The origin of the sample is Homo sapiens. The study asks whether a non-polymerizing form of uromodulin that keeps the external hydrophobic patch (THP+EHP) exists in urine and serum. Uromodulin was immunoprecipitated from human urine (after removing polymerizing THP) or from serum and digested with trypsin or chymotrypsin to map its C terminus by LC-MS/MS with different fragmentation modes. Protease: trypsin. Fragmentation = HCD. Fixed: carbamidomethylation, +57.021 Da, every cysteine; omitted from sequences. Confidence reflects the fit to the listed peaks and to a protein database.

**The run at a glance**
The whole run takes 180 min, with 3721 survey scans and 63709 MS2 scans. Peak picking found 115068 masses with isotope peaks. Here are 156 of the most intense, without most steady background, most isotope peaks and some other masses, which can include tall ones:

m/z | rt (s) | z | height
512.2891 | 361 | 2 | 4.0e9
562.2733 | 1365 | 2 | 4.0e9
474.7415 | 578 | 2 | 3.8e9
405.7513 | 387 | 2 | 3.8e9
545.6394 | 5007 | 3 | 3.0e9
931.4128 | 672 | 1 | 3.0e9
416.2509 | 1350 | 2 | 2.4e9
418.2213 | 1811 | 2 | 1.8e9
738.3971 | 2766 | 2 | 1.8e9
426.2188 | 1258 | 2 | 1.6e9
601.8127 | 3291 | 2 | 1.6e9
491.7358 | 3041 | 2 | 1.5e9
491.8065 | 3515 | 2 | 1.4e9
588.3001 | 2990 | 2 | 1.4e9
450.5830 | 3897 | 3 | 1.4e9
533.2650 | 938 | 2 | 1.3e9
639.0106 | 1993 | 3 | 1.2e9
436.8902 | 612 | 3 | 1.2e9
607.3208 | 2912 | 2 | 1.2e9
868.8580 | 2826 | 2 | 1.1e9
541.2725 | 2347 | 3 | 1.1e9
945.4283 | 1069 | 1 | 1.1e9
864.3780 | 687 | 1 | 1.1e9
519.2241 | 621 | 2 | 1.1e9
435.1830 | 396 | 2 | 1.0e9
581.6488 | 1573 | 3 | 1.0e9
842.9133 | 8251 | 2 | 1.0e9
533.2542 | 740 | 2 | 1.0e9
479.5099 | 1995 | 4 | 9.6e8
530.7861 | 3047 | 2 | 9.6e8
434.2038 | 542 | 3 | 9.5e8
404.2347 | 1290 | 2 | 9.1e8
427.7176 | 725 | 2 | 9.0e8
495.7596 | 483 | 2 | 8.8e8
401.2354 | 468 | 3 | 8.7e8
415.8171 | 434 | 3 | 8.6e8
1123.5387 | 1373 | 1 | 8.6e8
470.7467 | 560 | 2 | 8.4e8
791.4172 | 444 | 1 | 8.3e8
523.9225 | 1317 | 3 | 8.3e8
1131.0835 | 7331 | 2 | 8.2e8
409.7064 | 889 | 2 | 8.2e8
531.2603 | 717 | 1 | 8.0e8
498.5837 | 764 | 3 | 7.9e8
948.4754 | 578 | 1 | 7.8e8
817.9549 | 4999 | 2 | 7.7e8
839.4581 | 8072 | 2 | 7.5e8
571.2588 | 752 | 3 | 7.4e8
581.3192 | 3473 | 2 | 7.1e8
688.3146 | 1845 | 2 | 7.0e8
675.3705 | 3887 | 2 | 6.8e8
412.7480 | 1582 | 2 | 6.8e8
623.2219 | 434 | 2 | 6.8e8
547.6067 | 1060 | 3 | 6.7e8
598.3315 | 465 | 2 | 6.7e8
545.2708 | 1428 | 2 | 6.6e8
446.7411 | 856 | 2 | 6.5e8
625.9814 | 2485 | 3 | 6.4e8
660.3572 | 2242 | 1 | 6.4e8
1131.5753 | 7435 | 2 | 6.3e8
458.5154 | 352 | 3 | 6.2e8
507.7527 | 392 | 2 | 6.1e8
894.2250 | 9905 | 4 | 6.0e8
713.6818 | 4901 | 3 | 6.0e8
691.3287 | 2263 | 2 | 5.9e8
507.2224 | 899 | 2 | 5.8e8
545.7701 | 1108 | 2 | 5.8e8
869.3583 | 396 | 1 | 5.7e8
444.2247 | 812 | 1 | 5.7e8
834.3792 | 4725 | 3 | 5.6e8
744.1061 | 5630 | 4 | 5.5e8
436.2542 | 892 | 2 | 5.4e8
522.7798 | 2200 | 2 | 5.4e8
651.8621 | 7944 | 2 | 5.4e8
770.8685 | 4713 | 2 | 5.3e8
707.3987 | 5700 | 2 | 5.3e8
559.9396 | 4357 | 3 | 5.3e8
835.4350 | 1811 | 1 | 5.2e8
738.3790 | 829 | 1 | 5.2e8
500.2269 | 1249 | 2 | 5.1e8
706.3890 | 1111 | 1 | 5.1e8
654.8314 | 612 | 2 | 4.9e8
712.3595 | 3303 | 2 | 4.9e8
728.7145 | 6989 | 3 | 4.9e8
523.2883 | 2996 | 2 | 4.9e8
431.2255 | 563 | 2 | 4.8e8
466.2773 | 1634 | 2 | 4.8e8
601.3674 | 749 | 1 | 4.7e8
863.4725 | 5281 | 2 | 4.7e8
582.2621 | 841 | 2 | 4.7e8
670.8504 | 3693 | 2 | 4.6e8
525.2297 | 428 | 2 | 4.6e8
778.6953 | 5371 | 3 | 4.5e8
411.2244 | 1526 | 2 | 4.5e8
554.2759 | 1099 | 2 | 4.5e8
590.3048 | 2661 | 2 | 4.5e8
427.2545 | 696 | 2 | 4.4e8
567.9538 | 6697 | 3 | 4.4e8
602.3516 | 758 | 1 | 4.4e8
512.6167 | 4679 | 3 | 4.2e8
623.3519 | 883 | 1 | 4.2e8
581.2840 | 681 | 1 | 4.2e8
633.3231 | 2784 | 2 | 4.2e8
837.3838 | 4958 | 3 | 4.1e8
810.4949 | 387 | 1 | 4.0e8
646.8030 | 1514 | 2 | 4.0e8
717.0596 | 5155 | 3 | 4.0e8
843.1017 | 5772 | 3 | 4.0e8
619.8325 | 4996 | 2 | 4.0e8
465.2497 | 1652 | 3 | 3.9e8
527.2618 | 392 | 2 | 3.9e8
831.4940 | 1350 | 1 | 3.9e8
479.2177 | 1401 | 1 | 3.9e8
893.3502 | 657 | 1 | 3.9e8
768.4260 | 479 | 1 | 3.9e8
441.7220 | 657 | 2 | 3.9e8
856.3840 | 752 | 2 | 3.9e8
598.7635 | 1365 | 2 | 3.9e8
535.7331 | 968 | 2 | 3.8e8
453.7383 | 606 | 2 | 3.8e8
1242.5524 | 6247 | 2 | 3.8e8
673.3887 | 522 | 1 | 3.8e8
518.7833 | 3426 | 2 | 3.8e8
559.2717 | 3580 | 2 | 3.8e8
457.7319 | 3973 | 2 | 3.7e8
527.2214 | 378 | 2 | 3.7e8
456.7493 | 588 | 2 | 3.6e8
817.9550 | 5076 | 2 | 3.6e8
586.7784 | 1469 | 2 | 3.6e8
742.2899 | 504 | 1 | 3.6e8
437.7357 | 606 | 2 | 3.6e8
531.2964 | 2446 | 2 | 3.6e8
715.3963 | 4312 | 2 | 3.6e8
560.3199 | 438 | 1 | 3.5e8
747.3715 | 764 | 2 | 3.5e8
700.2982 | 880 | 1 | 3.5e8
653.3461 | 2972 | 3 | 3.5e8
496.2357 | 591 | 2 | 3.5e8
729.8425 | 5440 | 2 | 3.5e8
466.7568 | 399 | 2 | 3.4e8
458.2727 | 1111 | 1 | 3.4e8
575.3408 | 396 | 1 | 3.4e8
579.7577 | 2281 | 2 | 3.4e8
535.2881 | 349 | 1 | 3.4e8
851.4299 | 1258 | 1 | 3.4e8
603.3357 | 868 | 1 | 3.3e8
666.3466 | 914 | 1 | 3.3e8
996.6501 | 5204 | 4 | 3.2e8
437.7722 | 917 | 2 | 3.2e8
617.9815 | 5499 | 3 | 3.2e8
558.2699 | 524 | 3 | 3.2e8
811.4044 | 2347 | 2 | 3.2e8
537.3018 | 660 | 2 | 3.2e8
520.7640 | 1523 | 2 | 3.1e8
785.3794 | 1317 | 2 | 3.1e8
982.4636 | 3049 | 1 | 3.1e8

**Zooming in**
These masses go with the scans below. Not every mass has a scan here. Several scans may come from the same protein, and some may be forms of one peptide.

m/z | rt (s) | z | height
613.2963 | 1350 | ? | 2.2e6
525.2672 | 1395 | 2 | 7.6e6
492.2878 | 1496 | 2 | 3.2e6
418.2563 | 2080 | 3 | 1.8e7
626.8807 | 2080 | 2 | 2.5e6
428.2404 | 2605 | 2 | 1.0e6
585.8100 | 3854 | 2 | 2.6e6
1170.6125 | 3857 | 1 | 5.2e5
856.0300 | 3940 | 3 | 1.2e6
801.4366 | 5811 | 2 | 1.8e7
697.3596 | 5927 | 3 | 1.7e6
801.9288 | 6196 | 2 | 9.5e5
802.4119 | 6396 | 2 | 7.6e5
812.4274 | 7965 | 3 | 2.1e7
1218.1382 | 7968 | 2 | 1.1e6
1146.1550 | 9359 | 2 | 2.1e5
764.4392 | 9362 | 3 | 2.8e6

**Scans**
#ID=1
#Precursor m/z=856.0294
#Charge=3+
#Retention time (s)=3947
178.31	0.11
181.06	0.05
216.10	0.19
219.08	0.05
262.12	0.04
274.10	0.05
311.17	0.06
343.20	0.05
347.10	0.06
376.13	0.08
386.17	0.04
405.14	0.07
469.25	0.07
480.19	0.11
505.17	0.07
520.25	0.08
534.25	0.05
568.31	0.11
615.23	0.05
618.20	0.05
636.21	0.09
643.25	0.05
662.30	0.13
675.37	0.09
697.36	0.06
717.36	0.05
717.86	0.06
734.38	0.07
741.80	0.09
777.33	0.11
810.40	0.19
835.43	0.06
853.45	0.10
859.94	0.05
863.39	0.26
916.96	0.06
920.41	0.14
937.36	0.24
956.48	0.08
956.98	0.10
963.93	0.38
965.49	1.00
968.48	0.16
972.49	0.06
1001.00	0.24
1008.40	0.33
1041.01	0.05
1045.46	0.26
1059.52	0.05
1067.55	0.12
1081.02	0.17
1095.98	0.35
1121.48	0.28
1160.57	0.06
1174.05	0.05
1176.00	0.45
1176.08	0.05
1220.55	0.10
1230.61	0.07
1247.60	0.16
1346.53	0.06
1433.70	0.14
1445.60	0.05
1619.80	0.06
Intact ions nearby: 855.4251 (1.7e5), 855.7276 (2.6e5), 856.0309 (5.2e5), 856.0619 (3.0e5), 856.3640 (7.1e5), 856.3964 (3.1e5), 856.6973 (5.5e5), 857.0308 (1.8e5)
Peak assignments: 534.25 y4, 662.30 y5, 777.33 y6, 937.36 y7, 1008.40 y8, 1121.48 y9, 1220.55 y10, 863.39 y15++, 920.41 y16++, 963.93 y17++, 1045.46 y18++, 1095.98 y19++, 1176.00 y20++, 216.10 b2, 376.13 b3, 1346.53 b12, 1445.60 b13, 347.10 ACD internal
Plausible peptides:
#1 SQCTYSNPEGTVVLACDQAQCR with a sodium ion in place of a proton (+21.982 Da) (unlocalised), probability 90%

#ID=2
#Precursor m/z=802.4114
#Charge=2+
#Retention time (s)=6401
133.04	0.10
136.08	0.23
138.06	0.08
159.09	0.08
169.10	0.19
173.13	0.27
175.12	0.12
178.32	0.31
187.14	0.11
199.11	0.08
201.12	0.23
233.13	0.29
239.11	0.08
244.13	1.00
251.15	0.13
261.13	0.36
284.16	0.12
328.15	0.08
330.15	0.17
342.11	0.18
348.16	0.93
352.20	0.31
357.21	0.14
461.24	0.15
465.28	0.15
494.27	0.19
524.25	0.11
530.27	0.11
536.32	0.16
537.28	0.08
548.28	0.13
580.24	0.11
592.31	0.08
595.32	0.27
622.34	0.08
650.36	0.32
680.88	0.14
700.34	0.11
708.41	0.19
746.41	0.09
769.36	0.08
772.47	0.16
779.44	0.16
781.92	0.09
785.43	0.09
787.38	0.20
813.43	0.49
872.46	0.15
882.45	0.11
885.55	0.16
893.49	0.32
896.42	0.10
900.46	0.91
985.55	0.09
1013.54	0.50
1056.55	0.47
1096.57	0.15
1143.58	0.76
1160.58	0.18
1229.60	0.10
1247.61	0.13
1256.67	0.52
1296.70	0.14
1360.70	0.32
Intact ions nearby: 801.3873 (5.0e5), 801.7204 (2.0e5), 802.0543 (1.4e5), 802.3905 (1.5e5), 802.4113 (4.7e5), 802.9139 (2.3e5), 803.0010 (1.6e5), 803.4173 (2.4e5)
Peak assignments: 244.13 y3, 357.21 y4, 494.27 y5, 595.32 y6, 708.41 y7, 779.44 y8, 893.49 y9, 1056.55 y10, 1143.58 y11, 1256.67 y12, 201.12 b2, 348.16 b3, 461.24 b4, 548.28 b5, 896.42 b8, 1247.61 b11, 1360.70 b12, 284.16 b3-CH4SO, 330.15 b3-H2O, 530.27 b5-H2O, 1229.60 b11-H2O, 1296.70 b12-CH4SO, 173.13 a2, 169.10 PA internal, 233.13 LM(ox)-CO internal, 239.11 TH internal, 251.15 HL internal, 261.13 LM(ox) internal, 352.20 ITH internal, 465.28 ITHL internal, 136.08 imm Y
Plausible peptides:
#1 SLM(ox)LSYNAITHLPAG, probability 99%

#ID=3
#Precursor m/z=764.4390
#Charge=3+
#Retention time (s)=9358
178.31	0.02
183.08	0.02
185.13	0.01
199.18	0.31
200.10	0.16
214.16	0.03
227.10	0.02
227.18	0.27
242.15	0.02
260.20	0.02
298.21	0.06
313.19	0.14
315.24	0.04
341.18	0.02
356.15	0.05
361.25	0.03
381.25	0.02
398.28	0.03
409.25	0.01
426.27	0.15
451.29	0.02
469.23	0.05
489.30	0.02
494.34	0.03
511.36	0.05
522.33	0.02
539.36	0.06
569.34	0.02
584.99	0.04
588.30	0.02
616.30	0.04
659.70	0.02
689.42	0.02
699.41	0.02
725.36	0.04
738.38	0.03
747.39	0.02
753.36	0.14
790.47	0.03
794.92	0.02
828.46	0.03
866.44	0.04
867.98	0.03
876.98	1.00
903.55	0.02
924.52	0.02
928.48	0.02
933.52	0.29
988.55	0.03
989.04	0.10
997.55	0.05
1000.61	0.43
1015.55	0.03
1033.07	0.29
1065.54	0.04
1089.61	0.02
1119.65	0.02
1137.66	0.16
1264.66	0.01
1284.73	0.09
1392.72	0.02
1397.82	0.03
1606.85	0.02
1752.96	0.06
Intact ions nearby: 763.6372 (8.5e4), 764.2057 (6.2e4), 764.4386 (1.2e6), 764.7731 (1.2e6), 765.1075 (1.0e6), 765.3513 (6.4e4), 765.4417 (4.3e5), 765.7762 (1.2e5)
Peak assignments: 260.20 y2, 361.25 y3, 489.30 y4, 689.42 y6, 790.47 y7, 903.55 y8, 1000.61 y9, 1137.66 y10, 569.34 y10++, 1284.73 y11, 1397.82 y12, 699.41 y12++, 828.46 y14++, 1752.96 y15, 876.98 y15++, 933.52 y16++, 997.55 y17++, 1033.07 y18++, 1089.61 y19++, 227.18 b2, 298.21 b3, 426.27 b4, 539.36 b5, 1119.65 y10-H2O, 867.98 y15-H2O++, 924.52 y16-H2O++, 988.55 y17-H2O++, 989.04 y17-NH3++, 409.25 b4-NH3, 522.33 b5-NH3, 199.18 a2, 398.28 a4, 511.36 a5, 185.13 LA internal, 200.10 AQ internal, 214.16 QL-CO internal, 227.10 PE internal, 242.15 QL internal, 313.19 LAQ internal, 356.15 PEE internal, 469.23 LPEE internal, 616.30 PEELF internal, 753.36 PEELFH internal
Plausible peptides:
#1 LLAQLPEELFHPLTSLQTLK, probability 99%

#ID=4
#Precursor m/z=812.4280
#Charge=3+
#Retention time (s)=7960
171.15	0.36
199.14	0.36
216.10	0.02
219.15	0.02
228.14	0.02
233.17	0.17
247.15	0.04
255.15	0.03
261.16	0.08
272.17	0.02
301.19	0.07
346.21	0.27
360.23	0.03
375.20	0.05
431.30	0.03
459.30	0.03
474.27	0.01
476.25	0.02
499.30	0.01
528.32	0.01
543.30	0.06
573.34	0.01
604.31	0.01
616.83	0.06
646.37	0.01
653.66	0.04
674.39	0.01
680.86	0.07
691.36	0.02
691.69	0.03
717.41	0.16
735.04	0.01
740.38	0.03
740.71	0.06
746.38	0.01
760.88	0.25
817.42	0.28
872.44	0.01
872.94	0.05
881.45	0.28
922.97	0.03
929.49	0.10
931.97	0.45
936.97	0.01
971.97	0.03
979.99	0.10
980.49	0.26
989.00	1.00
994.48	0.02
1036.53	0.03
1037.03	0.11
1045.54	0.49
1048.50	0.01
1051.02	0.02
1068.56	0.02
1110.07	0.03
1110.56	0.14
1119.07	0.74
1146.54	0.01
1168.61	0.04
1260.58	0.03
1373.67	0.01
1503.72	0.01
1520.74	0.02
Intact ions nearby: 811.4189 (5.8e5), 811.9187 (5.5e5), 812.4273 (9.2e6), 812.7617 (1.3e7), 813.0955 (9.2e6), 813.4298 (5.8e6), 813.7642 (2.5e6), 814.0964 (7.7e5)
Peak assignments: 272.17 y2, 499.30 y5, 646.37 y6, 717.41 y7, 929.49 y9, 543.30 y10++, 616.83 y11++, 680.86 y12++, 1520.74 y13, 760.88 y13++, 817.42 y14++, 881.45 y15++, 931.97 y16++, 989.00 y17++, 1045.54 y18++, 1119.07 y19++, 746.38 y19+++, 1168.61 y20++, 199.14 b2, 346.21 b3, 459.30 b4, 573.34 b5, 674.39 b6, 255.15 y2-NH3, 1068.56 y10-NH3, 1503.72 y13-NH3, 872.44 y15-H2O++, 872.94 y15-NH3++, 922.97 y16-H2O++, 979.99 y17-H2O++, 980.49 y17-NH3++, 1036.53 y18-H2O++, 1037.03 y18-NH3++, 1110.07 y19-H2O++, 1110.56 y19-NH3++, 171.15 a2, 431.30 a4, 216.10 NT internal, 219.15 VF-CO internal, 228.14 LN internal, 233.17 FL-CO internal, 247.15 VF internal, 261.16 FL internal, 360.23 VFL internal, 375.20 FLN internal, 474.27 VFLN internal, 476.25 FLNT internal
Plausible peptides:
#1 VVFLNTQLCQFRPDAFGGLPR, probability 99%

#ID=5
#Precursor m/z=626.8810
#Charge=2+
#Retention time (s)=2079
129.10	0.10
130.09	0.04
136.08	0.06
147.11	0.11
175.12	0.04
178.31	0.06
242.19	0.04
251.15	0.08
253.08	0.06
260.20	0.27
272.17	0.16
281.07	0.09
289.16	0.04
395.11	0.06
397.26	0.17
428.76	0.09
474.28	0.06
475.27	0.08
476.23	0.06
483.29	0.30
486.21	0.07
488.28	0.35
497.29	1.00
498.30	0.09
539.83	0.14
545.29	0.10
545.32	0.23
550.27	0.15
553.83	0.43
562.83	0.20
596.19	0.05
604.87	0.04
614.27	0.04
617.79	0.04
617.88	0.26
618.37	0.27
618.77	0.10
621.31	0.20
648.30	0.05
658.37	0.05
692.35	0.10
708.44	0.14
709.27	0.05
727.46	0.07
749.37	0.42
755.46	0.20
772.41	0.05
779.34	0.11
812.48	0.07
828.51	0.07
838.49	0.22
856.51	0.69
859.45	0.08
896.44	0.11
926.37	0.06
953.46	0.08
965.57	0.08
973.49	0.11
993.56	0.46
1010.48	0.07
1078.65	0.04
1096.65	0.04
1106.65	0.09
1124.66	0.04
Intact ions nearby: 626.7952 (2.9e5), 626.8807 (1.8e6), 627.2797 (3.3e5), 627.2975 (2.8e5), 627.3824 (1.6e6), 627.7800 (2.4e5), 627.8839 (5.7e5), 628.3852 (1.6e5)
Peak assignments: 147.11 y1, 260.20 y2, 397.26 y3, 498.30 y4, 708.44 y6, 1096.65 y9, 545.32 b4, 755.46 b6, 856.51 b7, 428.76 b7++, 993.56 b8, 497.29 b8++, 1106.65 b9, 553.83 b9++, 129.10 y1-H2O, 130.09 y1-NH3, 242.19 y2-H2O, 1078.65 y9-H2O, 838.49 b7-H2O, 488.28 b8-H2O++, 727.46 a6, 828.51 a7, 965.57 a8, 617.88 precursor-H2O++, 618.37 precursor-NH3++, 251.15 HL internal
Plausible peptides:
#1 RLFQPLTHLK, probability 99%

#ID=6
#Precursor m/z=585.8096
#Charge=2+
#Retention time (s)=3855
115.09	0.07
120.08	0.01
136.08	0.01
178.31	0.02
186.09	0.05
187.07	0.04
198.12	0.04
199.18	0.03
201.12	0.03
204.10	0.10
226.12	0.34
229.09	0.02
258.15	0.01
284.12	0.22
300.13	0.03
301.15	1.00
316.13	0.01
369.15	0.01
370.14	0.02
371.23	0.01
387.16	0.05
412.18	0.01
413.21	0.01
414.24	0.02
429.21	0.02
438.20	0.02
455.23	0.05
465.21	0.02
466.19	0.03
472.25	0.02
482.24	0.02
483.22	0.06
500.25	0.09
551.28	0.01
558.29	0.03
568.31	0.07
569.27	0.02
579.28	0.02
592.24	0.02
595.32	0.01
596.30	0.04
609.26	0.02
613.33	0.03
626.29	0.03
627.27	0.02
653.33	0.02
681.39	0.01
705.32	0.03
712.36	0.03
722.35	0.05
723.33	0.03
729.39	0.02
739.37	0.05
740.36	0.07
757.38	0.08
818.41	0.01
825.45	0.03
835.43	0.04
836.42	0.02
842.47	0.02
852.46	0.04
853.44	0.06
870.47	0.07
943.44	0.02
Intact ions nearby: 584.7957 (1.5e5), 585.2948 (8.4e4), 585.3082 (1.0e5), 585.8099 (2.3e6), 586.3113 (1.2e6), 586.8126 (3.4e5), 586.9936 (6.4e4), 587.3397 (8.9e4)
Peak assignments: 204.10 y2, 301.15 y3, 414.24 y4, 558.29 y6, 201.12 b2, 429.21 b4, 500.25 b5, 613.33 b6, 757.38 b8, 870.47 b9, 186.09 y2-H2O, 187.07 y2-NH3, 284.12 y3-NH3, 412.18 b4-NH3, 482.24 b5-H2O, 483.22 b5-NH3, 595.32 b6-H2O, 596.30 b6-NH3, 739.37 b8-H2O, 740.36 b8-NH3, 852.46 b9-H2O, 853.44 b9-NH3, 472.25 a5, 729.39 a8, 842.47 a9, 198.12 PQ-CO internal, 226.12 PQ internal, 229.09 NN internal, 258.15 LSG internal, 300.13 NNA internal, 316.13 SNN internal, 371.23 LSGL internal, 387.16 SNNA internal, 413.21 NNAL internal
Plausible peptides:
#1 LSNNALSGLPQG, probability 99%

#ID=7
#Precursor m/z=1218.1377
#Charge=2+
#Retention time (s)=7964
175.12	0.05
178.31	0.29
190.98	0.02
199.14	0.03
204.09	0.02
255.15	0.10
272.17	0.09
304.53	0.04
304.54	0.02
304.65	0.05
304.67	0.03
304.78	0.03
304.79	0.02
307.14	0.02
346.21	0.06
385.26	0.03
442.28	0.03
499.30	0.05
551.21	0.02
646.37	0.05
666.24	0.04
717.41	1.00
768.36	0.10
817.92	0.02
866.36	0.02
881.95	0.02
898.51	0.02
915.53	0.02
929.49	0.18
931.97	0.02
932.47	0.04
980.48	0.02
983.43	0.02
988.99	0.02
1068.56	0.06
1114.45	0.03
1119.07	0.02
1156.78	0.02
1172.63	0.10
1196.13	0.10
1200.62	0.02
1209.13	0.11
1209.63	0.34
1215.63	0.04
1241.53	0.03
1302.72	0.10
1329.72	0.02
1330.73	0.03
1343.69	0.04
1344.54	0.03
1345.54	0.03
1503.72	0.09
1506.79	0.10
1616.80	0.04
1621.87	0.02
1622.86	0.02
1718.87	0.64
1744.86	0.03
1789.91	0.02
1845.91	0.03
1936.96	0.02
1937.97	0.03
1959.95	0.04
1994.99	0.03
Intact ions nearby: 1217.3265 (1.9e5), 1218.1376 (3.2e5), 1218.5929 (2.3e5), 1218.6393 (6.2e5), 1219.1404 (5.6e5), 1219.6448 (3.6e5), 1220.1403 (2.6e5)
The same neutral mass as scan 4, at another charge and at about the same time. Shared peaks include that scan's y2, y5, y6, y7, y9, y16++, y17++ and y19++.
Peak assignments: 175.12 y1, 272.17 y2, 385.26 y3, 442.28 y4, 499.30 y5, 646.37 y6, 717.41 y7, 929.49 y9, 931.97 y16++, 988.99 y17++, 1119.07 y19++, 199.14 b2, 346.21 b3, 915.53 b8, 1506.79 b12, 1718.87 b14, 1789.91 b15, 1936.96 b16, 255.15 y2-NH3, 1068.56 y10-NH3, 1215.63 y11-NH3, 1343.69 y12-NH3, 1503.72 y13-NH3, 1616.80 y14-NH3, 1744.86 y15-NH3, 1845.91 y16-NH3, 1959.95 y17-NH3, 980.48 y17-NH3++, 898.51 b8-NH3, 1209.13 precursor-H2O++, 1209.63 precursor-NH3++, 932.47 y16++ isotope, 1937.97 b16 isotope
Plausible peptides:
#1 VVFLNTQLCQFRPDAFGGLPR, probability 99%

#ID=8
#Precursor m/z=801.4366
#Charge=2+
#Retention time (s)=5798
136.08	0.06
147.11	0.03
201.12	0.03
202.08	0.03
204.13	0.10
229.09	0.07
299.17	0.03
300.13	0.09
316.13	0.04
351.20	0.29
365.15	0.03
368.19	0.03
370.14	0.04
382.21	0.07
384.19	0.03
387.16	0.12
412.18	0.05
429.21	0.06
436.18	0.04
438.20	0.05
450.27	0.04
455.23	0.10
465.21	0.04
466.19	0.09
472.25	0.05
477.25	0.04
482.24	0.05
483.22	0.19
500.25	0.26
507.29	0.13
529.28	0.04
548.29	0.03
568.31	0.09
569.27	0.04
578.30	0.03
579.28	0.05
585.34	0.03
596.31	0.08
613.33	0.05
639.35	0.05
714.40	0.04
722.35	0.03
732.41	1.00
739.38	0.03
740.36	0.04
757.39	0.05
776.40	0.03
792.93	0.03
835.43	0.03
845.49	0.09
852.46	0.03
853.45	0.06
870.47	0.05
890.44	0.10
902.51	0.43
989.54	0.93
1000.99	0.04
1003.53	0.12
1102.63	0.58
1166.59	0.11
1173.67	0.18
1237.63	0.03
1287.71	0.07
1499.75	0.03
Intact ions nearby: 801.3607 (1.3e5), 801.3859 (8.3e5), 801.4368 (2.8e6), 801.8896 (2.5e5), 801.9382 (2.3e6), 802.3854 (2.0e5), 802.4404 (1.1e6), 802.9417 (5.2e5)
Relative to scan 6, this peptide measures about 431.25 Da heavier. Recurring here: scan 6's b2, b4, b5, b6, b8 and b9. Moved by the same mass: that scan's y3 to 732.41 (y7 here), y4 to 845.49 (y8 here), y6 to 989.54 (y10 here).
Peak assignments: 147.11 y1, 204.13 y2, 351.20 y3, 450.27 y4, 507.29 y5, 732.41 y7, 845.49 y8, 902.51 y9, 989.54 y10, 1102.63 y11, 1173.67 y12, 1287.71 y13, 201.12 b2, 429.21 b4, 500.25 b5, 613.33 b6, 757.39 b8, 870.47 b9, 412.18 b4-NH3, 482.24 b5-H2O, 483.22 b5-NH3, 596.31 b6-NH3, 739.38 b8-H2O, 740.36 b8-NH3, 852.46 b9-H2O, 853.45 b9-NH3, 472.25 a5, 585.34 a6, 792.93 precursor-NH3++, 202.08 SN internal, 229.09 NN internal, 299.17 NAL internal, 300.13 NNA internal, 316.13 SNN internal, 382.21 PQGV internal, 387.16 SNNA internal, 529.28 PQGVF internal
Plausible peptides:
#1 LSNNALSGLPQGVFGK, probability 99%

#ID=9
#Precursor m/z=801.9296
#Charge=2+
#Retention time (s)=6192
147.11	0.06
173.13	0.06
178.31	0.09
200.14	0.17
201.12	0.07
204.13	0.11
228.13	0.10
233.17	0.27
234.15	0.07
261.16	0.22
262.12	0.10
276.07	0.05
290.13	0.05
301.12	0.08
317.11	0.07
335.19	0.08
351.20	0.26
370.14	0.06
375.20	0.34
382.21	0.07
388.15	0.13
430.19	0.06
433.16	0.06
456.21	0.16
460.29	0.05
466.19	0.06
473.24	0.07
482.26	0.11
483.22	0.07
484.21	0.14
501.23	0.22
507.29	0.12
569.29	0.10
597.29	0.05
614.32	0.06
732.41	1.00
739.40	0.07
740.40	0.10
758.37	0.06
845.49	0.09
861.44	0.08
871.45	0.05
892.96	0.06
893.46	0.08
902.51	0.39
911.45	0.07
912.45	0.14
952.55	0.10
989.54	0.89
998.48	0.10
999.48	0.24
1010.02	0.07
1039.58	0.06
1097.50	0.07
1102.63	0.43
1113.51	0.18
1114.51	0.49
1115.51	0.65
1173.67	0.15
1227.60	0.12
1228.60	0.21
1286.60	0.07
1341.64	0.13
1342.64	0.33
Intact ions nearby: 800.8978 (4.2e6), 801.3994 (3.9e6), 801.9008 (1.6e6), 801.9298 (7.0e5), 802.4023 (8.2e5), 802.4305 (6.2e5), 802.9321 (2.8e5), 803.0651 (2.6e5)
Compared with scan 8, the neutral mass is about 0.99 Da heavier. The peaks in common include that scan's y3, y5, y7, y8, y9, y10, y11 and y12. Moved by the same mass: scan 8's b4 to 430.19, b5 to 501.23, b6 to 614.32, b8 to 758.37, b9 to 871.45.
Peak assignments: 147.11 y1, 204.13 y2, 351.20 y3, 507.29 y5, 732.41 y7, 845.49 y8, 902.51 y9, 989.54 y10, 1102.63 y11, 1173.67 y12, 201.12 b2, 430.19 b4, 501.23 b5, 614.32 b6, 758.37 b8, 871.45 b9, 483.22 b5-H2O, 484.21 b5-NH3, 597.29 b6-NH3, 173.13 a2, 473.24 a5, 301.12 N(deam)NA internal, 317.11 SN(deam)N internal, 382.21 PQGV internal, 388.15 SN(deam)NA internal
Plausible peptides:
#1 LSN(deam)NALSGLPQGVFGK, probability 80%
#2 LSNN(deam)ALSGLPQGVFGK, probability 15%
Same sequence; the site is what is uncertain.

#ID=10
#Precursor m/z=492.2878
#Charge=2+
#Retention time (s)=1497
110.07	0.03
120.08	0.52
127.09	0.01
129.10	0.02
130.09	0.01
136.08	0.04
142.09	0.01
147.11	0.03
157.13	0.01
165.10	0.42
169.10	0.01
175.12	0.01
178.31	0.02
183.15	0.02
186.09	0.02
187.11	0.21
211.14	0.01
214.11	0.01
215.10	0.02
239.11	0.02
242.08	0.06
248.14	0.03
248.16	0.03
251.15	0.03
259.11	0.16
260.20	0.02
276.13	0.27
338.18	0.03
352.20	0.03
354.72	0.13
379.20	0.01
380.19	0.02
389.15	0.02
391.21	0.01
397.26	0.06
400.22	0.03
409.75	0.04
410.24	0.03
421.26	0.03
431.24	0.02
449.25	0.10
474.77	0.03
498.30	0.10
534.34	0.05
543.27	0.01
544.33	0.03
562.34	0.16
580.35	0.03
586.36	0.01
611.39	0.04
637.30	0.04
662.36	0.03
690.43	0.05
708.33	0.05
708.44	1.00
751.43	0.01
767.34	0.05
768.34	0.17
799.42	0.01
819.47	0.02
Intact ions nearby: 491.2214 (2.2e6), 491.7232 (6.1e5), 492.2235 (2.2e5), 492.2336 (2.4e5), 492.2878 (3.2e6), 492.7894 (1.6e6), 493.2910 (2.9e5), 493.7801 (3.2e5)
Against scan 5, the neutral mass is about 269.19 Da lighter. Recurring here: scan 5's y1, y2, y3, y4 and y6. Shifted by that mass: scan 5's b4 to 276.13 (b2 here).
Peak assignments: 147.11 y1, 260.20 y2, 397.26 y3, 498.30 y4, 611.39 y5, 708.44 y6, 354.72 y6++, 276.13 b2, 129.10 y1-H2O, 130.09 y1-NH3, 690.43 y6-H2O, 819.47 y7-NH3, 409.75 y7-H2O++, 410.24 y7-NH3++, 259.11 b2-NH3, 248.14 a2, 183.15 PL-CO internal, 211.14 PL internal, 239.11 TH internal, 251.15 HL internal, 352.20 LTH internal, 449.25 PLTH internal, 562.34 PLTHL internal, 110.07 imm H, 120.08 imm F
Plausible peptides:
#1 FQPLTHLK, probability 99%

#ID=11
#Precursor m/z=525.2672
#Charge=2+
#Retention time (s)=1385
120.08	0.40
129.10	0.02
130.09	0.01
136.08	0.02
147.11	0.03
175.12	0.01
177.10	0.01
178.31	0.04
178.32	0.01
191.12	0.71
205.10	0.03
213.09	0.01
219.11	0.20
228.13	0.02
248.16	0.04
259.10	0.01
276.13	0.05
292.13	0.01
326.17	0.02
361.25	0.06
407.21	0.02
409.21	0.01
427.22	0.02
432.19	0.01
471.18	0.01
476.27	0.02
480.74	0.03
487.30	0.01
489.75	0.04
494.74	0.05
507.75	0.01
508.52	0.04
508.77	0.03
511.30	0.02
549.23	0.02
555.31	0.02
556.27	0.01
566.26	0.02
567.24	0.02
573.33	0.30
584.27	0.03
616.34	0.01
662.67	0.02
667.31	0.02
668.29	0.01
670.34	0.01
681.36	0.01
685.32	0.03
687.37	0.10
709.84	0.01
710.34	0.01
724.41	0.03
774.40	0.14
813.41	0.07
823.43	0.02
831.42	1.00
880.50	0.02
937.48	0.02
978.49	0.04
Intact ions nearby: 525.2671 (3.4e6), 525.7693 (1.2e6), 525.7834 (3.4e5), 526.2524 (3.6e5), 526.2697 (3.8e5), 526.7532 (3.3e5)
Peak assignments: 147.11 y1, 248.16 y2, 361.25 y3, 476.27 y4, 573.33 y5, 687.37 y6, 774.40 y7, 831.42 y8, 978.49 y9, 489.75 y9++, 219.11 b2, 276.13 b3, 129.10 y1-H2O, 130.09 y1-NH3, 555.31 y5-H2O, 670.34 y6-NH3, 813.41 y8-H2O, 407.21 y8-H2O++, 480.74 y9-H2O++, 191.12 a2, 177.10 FG-CO internal, 205.10 FG internal, 213.09 PN(deam) internal, 259.10 GSN internal, 292.13 FGS internal, 326.17 PN(deam)L internal, 427.22 PN(deam)LT internal, 120.08 imm F
Plausible peptides:
#1 AFGSNPN(deam)LTK, probability 99%

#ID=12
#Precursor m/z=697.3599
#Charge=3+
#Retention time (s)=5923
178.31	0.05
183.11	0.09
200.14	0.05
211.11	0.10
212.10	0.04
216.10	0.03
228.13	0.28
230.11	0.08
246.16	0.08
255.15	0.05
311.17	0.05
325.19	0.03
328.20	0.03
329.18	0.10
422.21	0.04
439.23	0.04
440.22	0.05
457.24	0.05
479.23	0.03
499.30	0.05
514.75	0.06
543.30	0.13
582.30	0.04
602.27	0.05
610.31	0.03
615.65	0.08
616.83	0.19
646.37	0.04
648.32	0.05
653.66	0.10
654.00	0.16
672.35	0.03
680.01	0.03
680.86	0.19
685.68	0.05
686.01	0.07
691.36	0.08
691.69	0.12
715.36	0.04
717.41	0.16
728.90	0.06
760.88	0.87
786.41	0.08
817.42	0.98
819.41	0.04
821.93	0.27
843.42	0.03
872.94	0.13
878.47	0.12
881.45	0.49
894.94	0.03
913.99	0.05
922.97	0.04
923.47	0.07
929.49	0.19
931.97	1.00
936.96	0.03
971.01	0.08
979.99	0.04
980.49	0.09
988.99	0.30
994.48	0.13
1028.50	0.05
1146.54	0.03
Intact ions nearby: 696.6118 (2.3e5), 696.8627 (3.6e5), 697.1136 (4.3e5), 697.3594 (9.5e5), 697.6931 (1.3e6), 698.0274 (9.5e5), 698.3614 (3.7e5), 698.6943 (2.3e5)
Relative to scan 7, the neutral mass is about 345.20 Da lighter. Shared peaks include that scan's y5, y6, y7, y9, y16++ and y17++.
Peak assignments: 499.30 y5, 646.37 y6, 717.41 y7, 929.49 y9, 543.30 y10++, 616.83 y11++, 680.86 y12++, 760.88 y13++, 817.42 y14++, 881.45 y15++, 931.97 y16++, 988.99 y17++, 228.13 b2, 329.18 b3, 457.24 b4, 255.15 y2-NH3, 672.35 y12-NH3++, 872.94 y15-NH3++, 922.97 y16-H2O++, 923.47 y16-NH3++, 979.99 y17-H2O++, 980.49 y17-NH3++, 211.11 b2-NH3, 311.17 b3-H2O, 439.23 b4-H2O, 440.22 b4-NH3, 200.14 a2, 691.36 precursor-H2O+++, 691.69 precursor-NH3+++, 212.10 TQ-H2O internal, 216.10 NT internal, 230.11 TQ internal, 325.19 GGLP internal
Plausible peptides:
#1 LNTQLCQFRPDAFGGLPR, probability 99%

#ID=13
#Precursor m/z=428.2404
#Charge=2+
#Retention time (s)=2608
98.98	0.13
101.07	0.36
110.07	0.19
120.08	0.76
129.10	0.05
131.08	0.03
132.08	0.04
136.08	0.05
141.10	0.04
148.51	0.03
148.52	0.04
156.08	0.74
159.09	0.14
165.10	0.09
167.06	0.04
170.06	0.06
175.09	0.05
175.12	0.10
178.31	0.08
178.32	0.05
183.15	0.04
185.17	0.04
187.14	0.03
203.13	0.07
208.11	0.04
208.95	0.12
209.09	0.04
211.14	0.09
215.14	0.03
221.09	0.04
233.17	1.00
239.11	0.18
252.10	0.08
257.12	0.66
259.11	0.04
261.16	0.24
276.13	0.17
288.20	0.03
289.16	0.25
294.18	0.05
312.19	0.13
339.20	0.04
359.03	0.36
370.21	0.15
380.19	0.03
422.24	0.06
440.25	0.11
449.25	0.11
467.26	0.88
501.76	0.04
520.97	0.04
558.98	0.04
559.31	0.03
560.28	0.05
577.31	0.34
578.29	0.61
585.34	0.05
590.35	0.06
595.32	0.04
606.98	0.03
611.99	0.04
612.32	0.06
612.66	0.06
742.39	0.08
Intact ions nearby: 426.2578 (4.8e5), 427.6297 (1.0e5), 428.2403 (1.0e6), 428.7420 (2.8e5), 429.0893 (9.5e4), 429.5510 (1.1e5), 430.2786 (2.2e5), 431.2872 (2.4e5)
Peak assignments: 156.08 y1, 257.12 y2, 370.21 y3, 467.26 y4, 595.32 y5, 742.39 y6, 261.16 b2, 239.11 y2-H2O, 449.25 y4-H2O, 577.31 y5-H2O, 578.29 y5-NH3, 289.16 y5-H2O++, 233.17 a2, 183.15 PL-CO internal, 187.14 LT-CO internal, 211.14 PL internal, 215.14 LT internal, 276.13 FQ internal, 294.18 PLT-H2O internal, 312.19 PLT internal, 339.20 QPL internal, 440.25 QPLT internal, 101.07 imm Q, 110.07 imm H, 120.08 imm F
Plausible peptides:
#1 LFQPLTH, probability 99%

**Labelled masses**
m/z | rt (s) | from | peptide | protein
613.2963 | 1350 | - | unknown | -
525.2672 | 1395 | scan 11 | AFGSNPN(deam)LTK | CPN2
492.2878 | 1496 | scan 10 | FQPLTHLK | CPN2
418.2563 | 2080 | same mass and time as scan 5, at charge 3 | RLFQPLTHLK | CPN2
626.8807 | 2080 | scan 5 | RLFQPLTHLK | CPN2
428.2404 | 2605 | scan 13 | LFQPLTH | CPN2
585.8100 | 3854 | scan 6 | LSNNALSGLPQG | CPN2
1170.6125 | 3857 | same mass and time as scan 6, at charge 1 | LSNNALSGLPQG | CPN2
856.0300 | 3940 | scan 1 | SQCTYSNPEGTVVLACDQAQCR plus a sodium ion in place of a proton (+21.982 Da), site not determined | CPN2
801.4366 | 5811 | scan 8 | LSNNALSGLPQGVFGK | CPN2
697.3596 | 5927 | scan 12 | LNTQLCQFRPDAFGGLPR | CPN2
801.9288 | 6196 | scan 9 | LSN(deam)NALSGLPQGVFGK (site uncertain) | CPN2
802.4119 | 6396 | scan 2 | SLM(ox)LSYNAITHLPAG | CPN2
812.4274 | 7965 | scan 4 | VVFLNTQLCQFRPDAFGGLPR | CPN2
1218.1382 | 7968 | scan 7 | VVFLNTQLCQFRPDAFGGLPR | CPN2
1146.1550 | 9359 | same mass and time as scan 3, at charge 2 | LLAQLPEELFHPLTSLQTLK | CPN2
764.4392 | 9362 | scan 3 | LLAQLPEELFHPLTSLQTLK | CPN2

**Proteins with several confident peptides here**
- Scans 1, 2, 3, 4, 5, 6, 7, 8, 9, 10, 11, 12 and 13: 11 peptides of Carboxypeptidase N subunit 2 (CPN2, P22792). These scans cover residues 68-98, 163-172, 180-215, 317-331 and 479-500 of its 545 residues.